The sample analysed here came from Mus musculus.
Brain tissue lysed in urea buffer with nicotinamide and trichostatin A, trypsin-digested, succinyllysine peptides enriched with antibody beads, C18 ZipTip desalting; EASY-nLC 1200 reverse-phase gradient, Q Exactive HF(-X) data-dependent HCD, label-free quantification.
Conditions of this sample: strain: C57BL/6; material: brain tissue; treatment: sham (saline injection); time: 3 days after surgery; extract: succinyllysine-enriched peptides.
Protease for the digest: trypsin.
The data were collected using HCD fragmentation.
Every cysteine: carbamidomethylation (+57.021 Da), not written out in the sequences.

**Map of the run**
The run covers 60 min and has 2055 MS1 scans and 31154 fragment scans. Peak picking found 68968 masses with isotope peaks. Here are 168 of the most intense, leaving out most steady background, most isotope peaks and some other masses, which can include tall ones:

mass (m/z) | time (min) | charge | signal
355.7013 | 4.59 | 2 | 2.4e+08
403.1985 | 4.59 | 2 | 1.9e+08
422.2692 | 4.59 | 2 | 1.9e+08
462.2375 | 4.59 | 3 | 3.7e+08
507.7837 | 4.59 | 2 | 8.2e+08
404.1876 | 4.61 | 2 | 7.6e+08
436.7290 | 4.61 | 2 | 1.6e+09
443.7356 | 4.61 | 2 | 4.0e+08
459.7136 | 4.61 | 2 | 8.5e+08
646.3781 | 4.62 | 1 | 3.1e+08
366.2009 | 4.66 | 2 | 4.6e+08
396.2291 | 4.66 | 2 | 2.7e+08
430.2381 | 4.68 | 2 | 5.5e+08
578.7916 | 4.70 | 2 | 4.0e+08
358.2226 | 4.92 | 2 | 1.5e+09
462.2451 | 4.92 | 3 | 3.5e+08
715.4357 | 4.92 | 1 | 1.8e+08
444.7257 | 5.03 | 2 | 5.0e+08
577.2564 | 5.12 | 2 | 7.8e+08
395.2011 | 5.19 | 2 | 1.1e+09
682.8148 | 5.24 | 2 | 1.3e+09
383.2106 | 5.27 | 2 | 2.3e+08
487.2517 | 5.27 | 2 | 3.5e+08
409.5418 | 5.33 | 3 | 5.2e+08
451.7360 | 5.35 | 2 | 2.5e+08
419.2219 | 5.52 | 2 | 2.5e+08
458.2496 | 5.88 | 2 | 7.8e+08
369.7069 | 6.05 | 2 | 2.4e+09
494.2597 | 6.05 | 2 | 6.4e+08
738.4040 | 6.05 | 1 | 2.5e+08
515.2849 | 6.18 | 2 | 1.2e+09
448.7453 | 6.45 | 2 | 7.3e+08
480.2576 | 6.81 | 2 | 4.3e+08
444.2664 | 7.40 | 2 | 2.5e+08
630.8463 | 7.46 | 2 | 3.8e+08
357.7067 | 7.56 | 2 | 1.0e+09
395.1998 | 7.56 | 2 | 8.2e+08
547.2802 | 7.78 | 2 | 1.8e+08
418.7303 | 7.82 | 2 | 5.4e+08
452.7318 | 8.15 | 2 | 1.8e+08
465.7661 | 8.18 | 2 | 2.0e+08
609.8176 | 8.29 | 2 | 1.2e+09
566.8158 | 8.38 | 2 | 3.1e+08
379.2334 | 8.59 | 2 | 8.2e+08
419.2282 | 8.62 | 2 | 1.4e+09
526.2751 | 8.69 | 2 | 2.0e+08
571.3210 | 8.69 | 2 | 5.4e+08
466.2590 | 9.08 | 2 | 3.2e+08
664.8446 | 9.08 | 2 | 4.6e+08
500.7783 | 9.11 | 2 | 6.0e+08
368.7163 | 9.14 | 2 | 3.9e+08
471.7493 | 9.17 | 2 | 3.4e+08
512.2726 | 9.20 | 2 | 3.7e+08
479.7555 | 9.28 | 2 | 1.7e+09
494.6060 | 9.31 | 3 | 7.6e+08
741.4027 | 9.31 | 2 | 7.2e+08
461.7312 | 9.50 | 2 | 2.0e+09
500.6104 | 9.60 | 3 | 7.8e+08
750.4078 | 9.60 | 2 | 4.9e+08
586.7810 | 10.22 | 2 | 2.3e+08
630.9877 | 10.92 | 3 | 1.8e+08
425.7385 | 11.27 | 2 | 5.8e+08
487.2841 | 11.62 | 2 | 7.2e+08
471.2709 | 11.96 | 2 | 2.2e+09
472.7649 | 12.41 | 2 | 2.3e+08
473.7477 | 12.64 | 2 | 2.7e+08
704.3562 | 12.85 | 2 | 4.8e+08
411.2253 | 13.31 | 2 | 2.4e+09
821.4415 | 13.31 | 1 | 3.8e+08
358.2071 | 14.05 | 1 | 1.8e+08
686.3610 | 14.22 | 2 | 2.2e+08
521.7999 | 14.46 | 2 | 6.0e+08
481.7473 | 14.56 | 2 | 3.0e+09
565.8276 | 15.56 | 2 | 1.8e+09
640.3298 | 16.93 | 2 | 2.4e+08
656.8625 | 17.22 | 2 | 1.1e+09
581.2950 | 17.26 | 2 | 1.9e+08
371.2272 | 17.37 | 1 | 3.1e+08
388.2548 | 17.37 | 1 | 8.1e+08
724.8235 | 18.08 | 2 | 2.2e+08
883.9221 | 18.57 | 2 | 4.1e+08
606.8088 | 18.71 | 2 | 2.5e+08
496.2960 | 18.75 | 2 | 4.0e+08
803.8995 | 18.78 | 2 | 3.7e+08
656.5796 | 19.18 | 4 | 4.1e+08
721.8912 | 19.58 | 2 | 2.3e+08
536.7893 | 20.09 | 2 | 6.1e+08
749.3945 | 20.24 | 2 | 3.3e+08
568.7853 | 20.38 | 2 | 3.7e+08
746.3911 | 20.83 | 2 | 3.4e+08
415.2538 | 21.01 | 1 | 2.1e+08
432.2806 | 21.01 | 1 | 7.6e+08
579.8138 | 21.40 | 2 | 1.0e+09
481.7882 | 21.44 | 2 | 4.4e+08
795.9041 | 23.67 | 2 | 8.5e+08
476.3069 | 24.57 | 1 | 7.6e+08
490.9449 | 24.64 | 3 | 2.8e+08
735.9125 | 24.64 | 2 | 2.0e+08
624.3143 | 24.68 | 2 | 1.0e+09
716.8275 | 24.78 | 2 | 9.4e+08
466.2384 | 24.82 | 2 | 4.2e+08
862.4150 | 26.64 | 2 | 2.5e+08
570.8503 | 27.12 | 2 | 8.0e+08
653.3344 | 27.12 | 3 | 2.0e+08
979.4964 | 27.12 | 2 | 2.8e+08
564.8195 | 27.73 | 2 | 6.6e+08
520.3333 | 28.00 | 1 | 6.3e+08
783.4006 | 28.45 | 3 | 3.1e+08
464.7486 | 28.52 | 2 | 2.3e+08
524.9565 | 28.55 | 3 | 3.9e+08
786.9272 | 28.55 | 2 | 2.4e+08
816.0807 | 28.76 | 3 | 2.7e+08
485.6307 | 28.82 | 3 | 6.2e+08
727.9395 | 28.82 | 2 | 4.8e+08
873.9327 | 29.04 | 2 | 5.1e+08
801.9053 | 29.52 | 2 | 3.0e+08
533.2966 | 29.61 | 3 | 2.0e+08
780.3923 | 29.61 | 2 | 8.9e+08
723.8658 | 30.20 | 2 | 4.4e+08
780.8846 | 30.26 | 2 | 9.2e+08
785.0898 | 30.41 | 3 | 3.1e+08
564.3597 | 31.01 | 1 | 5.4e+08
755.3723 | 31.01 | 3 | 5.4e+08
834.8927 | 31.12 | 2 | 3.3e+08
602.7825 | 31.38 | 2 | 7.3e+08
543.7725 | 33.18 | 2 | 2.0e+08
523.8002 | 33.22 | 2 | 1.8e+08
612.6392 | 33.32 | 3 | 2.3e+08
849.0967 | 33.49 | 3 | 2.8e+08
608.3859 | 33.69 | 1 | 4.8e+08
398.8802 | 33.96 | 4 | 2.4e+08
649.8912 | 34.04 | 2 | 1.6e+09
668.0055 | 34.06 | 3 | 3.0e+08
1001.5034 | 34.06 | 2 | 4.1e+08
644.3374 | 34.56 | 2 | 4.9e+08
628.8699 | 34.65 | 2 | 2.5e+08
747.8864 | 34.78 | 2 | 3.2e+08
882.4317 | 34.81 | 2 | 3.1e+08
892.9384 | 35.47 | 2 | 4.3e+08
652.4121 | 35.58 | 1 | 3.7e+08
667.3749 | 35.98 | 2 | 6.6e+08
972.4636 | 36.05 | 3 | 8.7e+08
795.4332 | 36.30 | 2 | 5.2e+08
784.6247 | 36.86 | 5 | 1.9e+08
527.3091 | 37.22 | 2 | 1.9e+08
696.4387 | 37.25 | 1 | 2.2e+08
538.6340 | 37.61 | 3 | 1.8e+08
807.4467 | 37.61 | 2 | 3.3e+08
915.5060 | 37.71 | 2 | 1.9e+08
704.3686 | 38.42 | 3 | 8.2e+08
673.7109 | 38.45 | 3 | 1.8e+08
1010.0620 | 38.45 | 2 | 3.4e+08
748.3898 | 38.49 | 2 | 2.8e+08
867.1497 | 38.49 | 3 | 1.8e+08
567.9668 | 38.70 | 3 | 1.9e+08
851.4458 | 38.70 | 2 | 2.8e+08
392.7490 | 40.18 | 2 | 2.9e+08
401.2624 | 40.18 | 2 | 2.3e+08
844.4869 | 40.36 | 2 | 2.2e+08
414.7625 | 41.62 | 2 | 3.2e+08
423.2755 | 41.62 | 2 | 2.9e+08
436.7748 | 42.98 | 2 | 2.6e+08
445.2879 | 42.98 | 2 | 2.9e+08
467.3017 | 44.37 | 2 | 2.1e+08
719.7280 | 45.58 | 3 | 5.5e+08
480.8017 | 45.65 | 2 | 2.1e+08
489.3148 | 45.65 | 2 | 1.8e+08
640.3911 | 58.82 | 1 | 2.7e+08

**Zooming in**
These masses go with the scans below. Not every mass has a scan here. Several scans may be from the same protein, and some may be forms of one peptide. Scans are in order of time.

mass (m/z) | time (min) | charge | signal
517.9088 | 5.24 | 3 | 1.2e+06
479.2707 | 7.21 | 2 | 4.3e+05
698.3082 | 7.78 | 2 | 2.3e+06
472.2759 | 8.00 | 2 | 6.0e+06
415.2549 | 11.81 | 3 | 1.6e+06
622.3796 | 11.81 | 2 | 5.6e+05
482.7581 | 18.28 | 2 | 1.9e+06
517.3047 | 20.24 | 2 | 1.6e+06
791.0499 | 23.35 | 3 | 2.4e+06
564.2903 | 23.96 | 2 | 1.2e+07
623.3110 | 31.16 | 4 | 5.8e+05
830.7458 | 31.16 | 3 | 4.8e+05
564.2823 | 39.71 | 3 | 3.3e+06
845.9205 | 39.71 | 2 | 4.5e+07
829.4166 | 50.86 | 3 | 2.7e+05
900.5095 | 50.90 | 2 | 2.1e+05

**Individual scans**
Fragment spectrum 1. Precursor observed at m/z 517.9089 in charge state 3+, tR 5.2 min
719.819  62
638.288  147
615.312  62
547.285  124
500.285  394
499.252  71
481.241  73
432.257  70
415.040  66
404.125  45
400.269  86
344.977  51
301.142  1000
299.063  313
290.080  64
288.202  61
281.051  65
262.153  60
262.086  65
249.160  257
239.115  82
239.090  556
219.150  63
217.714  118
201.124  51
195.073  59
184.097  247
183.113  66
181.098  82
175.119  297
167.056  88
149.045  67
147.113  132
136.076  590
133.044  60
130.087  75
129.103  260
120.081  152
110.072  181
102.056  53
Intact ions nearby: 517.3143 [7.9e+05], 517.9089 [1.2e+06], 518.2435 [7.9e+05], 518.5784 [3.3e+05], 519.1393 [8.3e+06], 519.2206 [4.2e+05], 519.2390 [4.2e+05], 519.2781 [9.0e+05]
Ions assigned: 175.119 = y1, 500.285 = y3, 615.312 = y4, 638.288 = y9(2+), 719.819 = y10(2+), 249.160 = a2, 404.125 = int CEN, 102.056 = imm(E), 133.044 = imm(C(cam)), 136.076 = imm(Y)
Sequence: LYCENEKDPK(+100.02)R - confident
Source protein: Isoleucine--tRNA ligase, mitochondrial (Iars2, Q8BIJ6)

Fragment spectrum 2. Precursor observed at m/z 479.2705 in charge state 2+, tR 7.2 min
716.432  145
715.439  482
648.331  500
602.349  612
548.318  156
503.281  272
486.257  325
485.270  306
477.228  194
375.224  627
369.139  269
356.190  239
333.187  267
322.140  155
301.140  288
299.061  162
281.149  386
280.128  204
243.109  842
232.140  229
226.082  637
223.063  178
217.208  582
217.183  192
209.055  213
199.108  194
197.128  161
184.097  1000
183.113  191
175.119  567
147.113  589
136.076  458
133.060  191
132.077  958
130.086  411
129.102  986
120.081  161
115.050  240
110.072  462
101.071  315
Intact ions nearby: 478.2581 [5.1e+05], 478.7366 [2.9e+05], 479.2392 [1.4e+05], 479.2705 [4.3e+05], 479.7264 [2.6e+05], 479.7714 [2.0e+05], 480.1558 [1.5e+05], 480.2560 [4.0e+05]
Ions assigned: 147.113 = y1, 375.224 = y2, 503.281 = y3, 602.349 = y4, 715.439 = y5, 243.109 = b2, 356.190 = b3, 129.102 = y1-H2O, 130.086 = y1-NH3, 485.270 = y3-H2O, 486.257 = y3-NH3, 226.082 = b2-NH3, 101.071 = imm(Q)
Sequence: NQLVQK(+100.02)K - confident
Source protein: Glutaryl-CoA dehydrogenase, mitochondrial (Gcdh, Q60759)

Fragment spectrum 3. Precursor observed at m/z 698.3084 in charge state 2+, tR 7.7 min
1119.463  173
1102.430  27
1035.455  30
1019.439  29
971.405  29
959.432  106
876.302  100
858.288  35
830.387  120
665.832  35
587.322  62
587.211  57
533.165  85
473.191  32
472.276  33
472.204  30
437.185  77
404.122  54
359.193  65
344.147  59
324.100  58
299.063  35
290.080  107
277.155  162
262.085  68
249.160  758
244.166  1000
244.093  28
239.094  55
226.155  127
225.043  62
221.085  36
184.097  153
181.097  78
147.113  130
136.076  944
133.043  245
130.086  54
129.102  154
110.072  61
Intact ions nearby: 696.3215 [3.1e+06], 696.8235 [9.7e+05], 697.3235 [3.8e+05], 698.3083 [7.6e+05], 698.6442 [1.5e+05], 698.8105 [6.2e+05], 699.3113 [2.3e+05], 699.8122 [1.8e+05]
Ions assigned: 147.113 = y1, 244.166 = y2, 359.193 = y3, 830.387 = y6, 959.432 = y7, 1119.463 = y8, 277.155 = b2, 437.185 = b3, 129.102 = y1-H2O, 130.086 = y1-NH3, 226.155 = y2-H2O, 1102.430 = y8-NH3, 249.160 = a2, 244.093 = int EN, 262.085 = int CE-CO, 290.080 = int CE, 324.100 = int YC, 344.147 = int K(+100.02)D, 404.122 = int CEN, 472.204 = int NEK(+100.02), 473.191 = int EK(+100.02)D, 533.165 = int CENE, 133.043 = imm(C(cam)), 136.076 = imm(Y)
Sequence: LYCENEK(+100.02)DPK - confident
Source protein: Isoleucine--tRNA ligase, mitochondrial (Iars2, Q8BIJ6)

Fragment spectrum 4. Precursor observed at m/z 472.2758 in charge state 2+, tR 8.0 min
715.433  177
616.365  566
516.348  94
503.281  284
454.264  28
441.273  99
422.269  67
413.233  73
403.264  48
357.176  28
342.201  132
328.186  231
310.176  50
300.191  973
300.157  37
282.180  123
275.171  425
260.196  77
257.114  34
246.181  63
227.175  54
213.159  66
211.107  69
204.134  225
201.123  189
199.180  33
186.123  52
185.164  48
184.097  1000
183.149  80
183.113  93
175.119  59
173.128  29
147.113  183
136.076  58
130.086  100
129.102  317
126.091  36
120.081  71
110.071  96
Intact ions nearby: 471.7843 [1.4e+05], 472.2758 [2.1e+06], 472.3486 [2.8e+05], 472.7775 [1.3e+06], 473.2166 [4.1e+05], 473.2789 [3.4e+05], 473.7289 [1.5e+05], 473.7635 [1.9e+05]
Ions assigned: 147.113 = y1, 275.171 = y2, 503.281 = y4, 616.365 = y5, 715.433 = y6, 328.186 = b3, 441.273 = b4, 129.102 = y1-H2O, 130.086 = y1-NH3, 211.107 = b2-H2O, 310.176 = b3-H2O, 201.123 = a2, 300.191 = a3, 185.164 = int VL-CO, 213.159 = int VL, 342.201 = int LVE, 357.176 = int VEQ
Sequence: EVVLVEQK - fairly confident
Source protein: Centrin 3 (Cetn3, A0A286YCV3)

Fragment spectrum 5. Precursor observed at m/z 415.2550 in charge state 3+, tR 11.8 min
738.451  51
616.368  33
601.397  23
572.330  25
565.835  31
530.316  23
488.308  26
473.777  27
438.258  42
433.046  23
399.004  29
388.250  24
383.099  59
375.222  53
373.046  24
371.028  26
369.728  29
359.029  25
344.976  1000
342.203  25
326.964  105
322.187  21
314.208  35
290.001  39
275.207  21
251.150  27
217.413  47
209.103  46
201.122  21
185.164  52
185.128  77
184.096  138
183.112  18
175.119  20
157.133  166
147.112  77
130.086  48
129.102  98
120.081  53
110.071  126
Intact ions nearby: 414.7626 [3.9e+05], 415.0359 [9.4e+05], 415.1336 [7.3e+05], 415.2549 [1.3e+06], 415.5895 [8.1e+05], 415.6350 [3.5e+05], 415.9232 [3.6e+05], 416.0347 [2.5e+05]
Ions assigned: 147.112 = y1, 375.222 = y2, 488.308 = y3, 601.397 = y4, 738.451 = y5, 369.728 = y5(2+), 438.258 = y6(2+), 473.777 = y7(2+), 530.316 = y8(2+), 565.835 = y9(2+), 185.128 = b2, 322.187 = b6(2+), 129.102 = y1-H2O, 130.086 = y1-NH3, 157.133 = a2, 110.071 = imm(H)
Sequence: LAIAHHLIK(+100.02)K - confident
Source protein: NAD(P)H pyrophosphatase NUDT13, mitochondrial (Nudt13, Q8JZU0)

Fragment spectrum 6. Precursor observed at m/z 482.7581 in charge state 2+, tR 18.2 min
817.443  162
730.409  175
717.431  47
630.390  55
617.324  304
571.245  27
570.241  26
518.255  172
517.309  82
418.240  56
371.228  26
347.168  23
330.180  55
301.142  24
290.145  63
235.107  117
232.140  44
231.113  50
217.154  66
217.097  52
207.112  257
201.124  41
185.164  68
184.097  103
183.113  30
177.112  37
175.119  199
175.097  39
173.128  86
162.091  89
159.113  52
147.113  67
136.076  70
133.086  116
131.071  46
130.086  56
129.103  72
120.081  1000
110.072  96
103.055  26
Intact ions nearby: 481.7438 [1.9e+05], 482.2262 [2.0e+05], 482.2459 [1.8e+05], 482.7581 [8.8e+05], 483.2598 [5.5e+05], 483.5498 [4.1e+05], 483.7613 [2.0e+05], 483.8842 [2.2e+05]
Ions assigned: 175.119 = y1, 290.145 = y2, 518.255 = y3, 617.324 = y4, 730.409 = y5, 817.443 = y6, 235.107 = b2, 217.097 = b2-H2O, 330.180 = b3-H2O, 207.112 = a2, 173.128 = int SI-CO, 183.113 = int SI-H2O, 201.124 = int SI, 120.081 = imm(F)
Sequence: FSIVK(+100.02)DR - fairly confident
Source protein: Isoleucine--tRNA ligase, mitochondrial (Iars2, Q8BIJ6)

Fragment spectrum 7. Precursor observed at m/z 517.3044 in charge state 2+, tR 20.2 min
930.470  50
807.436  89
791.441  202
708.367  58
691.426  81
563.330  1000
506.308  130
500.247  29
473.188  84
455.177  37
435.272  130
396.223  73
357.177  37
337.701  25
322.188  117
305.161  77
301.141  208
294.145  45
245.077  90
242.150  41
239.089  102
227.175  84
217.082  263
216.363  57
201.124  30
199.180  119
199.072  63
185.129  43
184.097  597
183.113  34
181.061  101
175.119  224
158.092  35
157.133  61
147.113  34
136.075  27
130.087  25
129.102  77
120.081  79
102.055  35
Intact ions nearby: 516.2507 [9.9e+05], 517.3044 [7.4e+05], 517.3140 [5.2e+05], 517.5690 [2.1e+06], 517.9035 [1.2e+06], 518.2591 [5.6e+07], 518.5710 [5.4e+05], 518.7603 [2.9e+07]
Ions assigned: 175.119 = y1, 708.367 = y5, 807.436 = y6, 227.175 = b2, 158.092 = y1-NH3, 199.180 = a2, 136.075 = imm(Y)
Sequence: LLVAK(+100.02)AYR - leaning; GVWKGLFAR - doubtful
The evidence is split between these peptides.
Source protein: Mitochondrial inner membrane m-AAA protease component paraplegin (Spg7, Q3ULF4), if the peptide is right

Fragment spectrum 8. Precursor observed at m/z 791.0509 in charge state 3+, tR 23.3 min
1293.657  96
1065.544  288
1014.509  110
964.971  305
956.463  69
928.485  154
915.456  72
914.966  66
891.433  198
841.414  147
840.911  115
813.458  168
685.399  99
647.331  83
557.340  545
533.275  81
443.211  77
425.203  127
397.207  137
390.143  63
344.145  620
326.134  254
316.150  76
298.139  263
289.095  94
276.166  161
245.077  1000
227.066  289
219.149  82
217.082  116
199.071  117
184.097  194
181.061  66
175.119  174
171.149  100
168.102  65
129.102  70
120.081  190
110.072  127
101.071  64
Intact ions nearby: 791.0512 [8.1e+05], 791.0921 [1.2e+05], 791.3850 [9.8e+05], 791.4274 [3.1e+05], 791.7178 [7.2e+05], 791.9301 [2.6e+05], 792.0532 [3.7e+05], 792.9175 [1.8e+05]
Ions assigned: 175.119 = y1, 276.166 = y2, 557.340 = y5, 685.399 = y6, 813.458 = y7, 928.485 = y8, 1065.544 = y9, 533.275 = y9(2+), 1293.657 = y10, 647.331 = y10(2+), 840.911 = y13(2+), 891.433 = y14(2+), 964.971 = y15(2+), 1014.509 = y16(2+), 245.077 = b2, 344.145 = b3, 443.211 = b4, 956.463 = y15-NH3(2+), 227.066 = b2-H2O, 326.134 = b3-H2O, 425.203 = b4-H2O, 217.082 = a2, 316.150 = a3, 289.095 = int CQ, 390.143 = int TCQ, 101.071 = imm(Q), 110.072 = imm(H), 120.081 = imm(F), 841.414 = y13(2+) 13C
Sequence: EDVVFTCQVK(+100.02)HDQQPAITR - confident
Source protein: Tyrosine-protein phosphatase non-receptor type substrate 1 (Sirpa, P97797)

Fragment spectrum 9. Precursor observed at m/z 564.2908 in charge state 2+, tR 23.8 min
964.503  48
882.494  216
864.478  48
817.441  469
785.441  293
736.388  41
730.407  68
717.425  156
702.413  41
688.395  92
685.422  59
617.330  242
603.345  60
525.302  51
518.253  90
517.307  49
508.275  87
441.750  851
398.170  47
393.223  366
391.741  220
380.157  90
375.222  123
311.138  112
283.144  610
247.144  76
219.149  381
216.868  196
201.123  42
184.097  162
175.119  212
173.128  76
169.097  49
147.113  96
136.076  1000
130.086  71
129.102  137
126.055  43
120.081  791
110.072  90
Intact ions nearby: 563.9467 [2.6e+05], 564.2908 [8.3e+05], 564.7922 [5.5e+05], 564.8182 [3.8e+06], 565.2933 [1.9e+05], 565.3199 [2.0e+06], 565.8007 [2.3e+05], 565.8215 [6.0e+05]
Compared with scan 6, the neutral mass is about 163.07 Da heavier. Recurring here: scan 6's y1, y3, y4, y5 and y6. Moved by the same mass: that scan's b2 to 398.170 (b3 here).
Ions assigned: 175.119 = y1, 518.253 = y3, 617.330 = y4, 730.407 = y5, 817.441 = y6, 964.503 = y7, 311.138 = b2, 398.170 = b3, 380.157 = b3-H2O, 283.144 = a2, 173.128 = int SI-CO, 201.123 = int SI, 120.081 = imm(F), 136.076 = imm(Y)
Sequence: YFSIVK(+100.02)DR - fairly confident
Source protein: Isoleucine--tRNA ligase, mitochondrial (Iars2, Q8BIJ6)

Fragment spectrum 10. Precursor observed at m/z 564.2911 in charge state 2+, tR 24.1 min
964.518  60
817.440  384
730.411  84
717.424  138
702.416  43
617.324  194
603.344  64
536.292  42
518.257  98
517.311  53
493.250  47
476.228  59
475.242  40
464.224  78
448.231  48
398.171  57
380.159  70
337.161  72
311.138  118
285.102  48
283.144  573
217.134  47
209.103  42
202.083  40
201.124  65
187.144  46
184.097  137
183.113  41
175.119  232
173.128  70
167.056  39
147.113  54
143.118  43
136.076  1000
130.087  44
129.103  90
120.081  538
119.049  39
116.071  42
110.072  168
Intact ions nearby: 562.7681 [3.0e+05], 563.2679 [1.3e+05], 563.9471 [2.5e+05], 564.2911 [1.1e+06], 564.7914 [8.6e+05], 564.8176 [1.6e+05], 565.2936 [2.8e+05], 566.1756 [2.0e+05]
The same precursor as scan 9 and at about the same time. Recurring here: that scan's b2, b3, y1, y3, y4, y5, y6 and y7.
Ions assigned: 175.119 = y1, 518.257 = y3, 617.324 = y4, 730.411 = y5, 817.440 = y6, 964.518 = y7, 311.138 = b2, 398.171 = b3, 380.159 = b3-H2O, 493.250 = b4-H2O, 283.144 = a2, 173.128 = int SI-CO, 183.113 = int SI-H2O, 201.124 = int SI, 120.081 = imm(F), 136.076 = imm(Y)
Sequence: YFSIVK(+100.02)DR - fairly confident
Source protein: Isoleucine--tRNA ligase, mitochondrial (Iars2, Q8BIJ6)

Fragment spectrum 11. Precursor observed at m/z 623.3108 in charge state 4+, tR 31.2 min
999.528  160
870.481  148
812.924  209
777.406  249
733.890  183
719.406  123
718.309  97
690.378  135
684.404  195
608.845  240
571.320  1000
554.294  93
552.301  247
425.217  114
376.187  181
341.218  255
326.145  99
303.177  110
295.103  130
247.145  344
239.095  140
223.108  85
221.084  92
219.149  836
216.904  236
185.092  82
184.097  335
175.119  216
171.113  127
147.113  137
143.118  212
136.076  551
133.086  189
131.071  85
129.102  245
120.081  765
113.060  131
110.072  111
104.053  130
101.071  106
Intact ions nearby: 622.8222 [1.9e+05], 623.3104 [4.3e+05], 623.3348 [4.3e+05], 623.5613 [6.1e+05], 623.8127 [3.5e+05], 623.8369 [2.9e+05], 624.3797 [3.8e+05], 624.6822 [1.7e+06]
Ions assigned: 175.119 = y1, 552.301 = y9(2+), 608.845 = y10(2+), 690.378 = y11(2+), 733.890 = y12(2+), 777.406 = y13(2+), 812.924 = y14(2+), 718.309 = b6-NH3, 101.071 = a1, 104.053 = imm(M), 136.076 = imm(Y)
Sequence: QSNNKYMASSYLTLTARAWER - fairly confident
Source protein: Anti-human Langerin 2G3 lambda chain (G0YP42)

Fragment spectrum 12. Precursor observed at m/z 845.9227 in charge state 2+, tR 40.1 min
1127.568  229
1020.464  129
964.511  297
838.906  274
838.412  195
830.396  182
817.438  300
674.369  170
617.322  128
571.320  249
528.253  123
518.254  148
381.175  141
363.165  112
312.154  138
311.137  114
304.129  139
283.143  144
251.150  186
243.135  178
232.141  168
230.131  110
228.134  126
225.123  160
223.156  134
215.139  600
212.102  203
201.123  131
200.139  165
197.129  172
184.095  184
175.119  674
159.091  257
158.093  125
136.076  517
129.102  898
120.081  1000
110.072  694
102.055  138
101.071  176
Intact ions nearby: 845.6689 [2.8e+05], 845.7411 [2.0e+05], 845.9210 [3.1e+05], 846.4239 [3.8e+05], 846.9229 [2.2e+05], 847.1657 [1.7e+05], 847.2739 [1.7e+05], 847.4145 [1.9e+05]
Compared with scan 10, this peptide measures about 563.26 Da heavier. Recurring here: that scan's y1, y3, y4, y6 and y7.
Ions assigned: 175.119 = y1, 518.254 = y3, 617.322 = y4, 817.438 = y6, 964.511 = y7, 1127.568 = y8, 243.135 = b2, 158.093 = y1-NH3, 225.123 = b2-H2O, 312.154 = b3-H2O, 102.055 = a1, 215.139 = a2, 201.123 = int LS, 283.143 = int FY-CO, 311.137 = int FY, 120.081 = imm(F), 136.076 = imm(Y)
Sequence: ELSSFYFSIVK(+100.02)DR - confident
Source protein: Isoleucine--tRNA ligase, mitochondrial (Iars2, Q8BIJ6)

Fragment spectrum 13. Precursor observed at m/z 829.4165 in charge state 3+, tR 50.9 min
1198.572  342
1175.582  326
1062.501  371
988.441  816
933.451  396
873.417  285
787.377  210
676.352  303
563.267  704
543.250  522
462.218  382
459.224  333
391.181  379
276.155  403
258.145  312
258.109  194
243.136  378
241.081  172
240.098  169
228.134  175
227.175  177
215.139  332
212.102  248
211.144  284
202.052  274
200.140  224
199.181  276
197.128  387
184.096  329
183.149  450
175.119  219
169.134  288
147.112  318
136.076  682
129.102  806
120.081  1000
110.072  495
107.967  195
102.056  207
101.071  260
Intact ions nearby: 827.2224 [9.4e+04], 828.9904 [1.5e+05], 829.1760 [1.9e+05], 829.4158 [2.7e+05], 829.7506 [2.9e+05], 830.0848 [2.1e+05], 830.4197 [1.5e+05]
Ions assigned: 147.112 = y1, 276.155 = y2, 391.181 = y3, 462.218 = y4, 563.267 = y5, 676.352 = y6, 933.451 = y8, 1062.501 = y9, 1175.582 = y10, 197.128 = b2, 459.224 = b4, 873.417 = b6, 988.441 = b7, 543.250 = b8(2+), 1198.572 = b9, 129.102 = y1-H2O, 258.145 = y2-H2O, 787.377 = y7-NH3, 169.134 = a2, 183.149 = int PL-CO, 199.181 = int LI-CO, 211.144 = int PL, 215.139 = int LT, 227.175 = int LI, 240.098 = int EQ-H2O, 243.136 = int LE, 258.109 = int EQ, 101.071 = imm(Q), 102.056 = imm(E), 120.081 = imm(F)
Sequence: PVFDWK(+100.02)DPLILEEQLTADEK - fairly confident
Source protein: Glutaryl-CoA dehydrogenase, mitochondrial (Gcdh, Q60759)

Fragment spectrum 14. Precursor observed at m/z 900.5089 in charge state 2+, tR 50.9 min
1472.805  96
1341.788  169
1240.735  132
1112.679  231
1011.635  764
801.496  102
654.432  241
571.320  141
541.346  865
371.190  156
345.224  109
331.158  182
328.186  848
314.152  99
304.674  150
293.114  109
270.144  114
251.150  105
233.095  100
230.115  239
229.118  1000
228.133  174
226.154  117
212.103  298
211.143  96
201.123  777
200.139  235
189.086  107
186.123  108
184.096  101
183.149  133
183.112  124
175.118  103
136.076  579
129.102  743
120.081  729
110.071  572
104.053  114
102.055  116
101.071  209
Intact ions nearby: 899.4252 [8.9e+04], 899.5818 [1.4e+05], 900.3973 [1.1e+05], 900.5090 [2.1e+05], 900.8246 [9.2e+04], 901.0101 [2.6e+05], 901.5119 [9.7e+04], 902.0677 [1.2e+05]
Ions assigned: none
Sequence: unidentified

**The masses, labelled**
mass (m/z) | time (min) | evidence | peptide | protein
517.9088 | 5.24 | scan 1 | LYCENEKDPK(+100.02)R | Iars2
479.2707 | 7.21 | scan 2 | NQLVQK(+100.02)K | Gcdh
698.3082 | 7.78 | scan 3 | LYCENEK(+100.02)DPK | Iars2
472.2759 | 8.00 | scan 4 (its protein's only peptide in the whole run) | EVVLVEQK | Cetn3 (rests on one peptide)
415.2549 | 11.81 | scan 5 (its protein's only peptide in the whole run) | LAIAHHLIK(+100.02)K | Nudt13 (rests on one peptide)
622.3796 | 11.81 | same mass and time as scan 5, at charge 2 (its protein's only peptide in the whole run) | LAIAHHLIK(+100.02)K | Nudt13 (rests on one peptide)
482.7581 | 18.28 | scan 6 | FSIVK(+100.02)DR | Iars2
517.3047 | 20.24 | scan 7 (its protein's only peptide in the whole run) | LLVAK(+100.02)AYR (uncertain) | Spg7, if the peptide is right (rests on one peptide)
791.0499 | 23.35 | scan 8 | EDVVFTCQVK(+100.02)HDQQPAITR | Sirpa
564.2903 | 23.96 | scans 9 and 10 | YFSIVK(+100.02)DR | Iars2
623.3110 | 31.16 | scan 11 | QSNNKYMASSYLTLTARAWER | Anti-human Langerin 2G3 lambda chain (G0YP42)
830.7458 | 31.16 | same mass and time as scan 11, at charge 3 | QSNNKYMASSYLTLTARAWER | Anti-human Langerin 2G3 lambda chain (G0YP42)
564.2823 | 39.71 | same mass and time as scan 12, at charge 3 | ELSSFYFSIVK(+100.02)DR | Iars2
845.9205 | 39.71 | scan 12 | ELSSFYFSIVK(+100.02)DR | Iars2
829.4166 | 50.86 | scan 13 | PVFDWK(+100.02)DPLILEEQLTADEK | Gcdh
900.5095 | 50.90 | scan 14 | unassigned | -

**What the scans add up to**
- Scans 1, 3, 6, 9, 10 and 12: 5 peptides of Isoleucine--tRNA ligase, mitochondrial (Iars2, Q8BIJ6). These scans cover residues 793-816 of its 1012 residues.
- Scans 2 and 13: 2 peptides of Glutaryl-CoA dehydrogenase, mitochondrial (Gcdh, Q60759). These scans cover residues 46-65 and 329-335 of its 438 residues.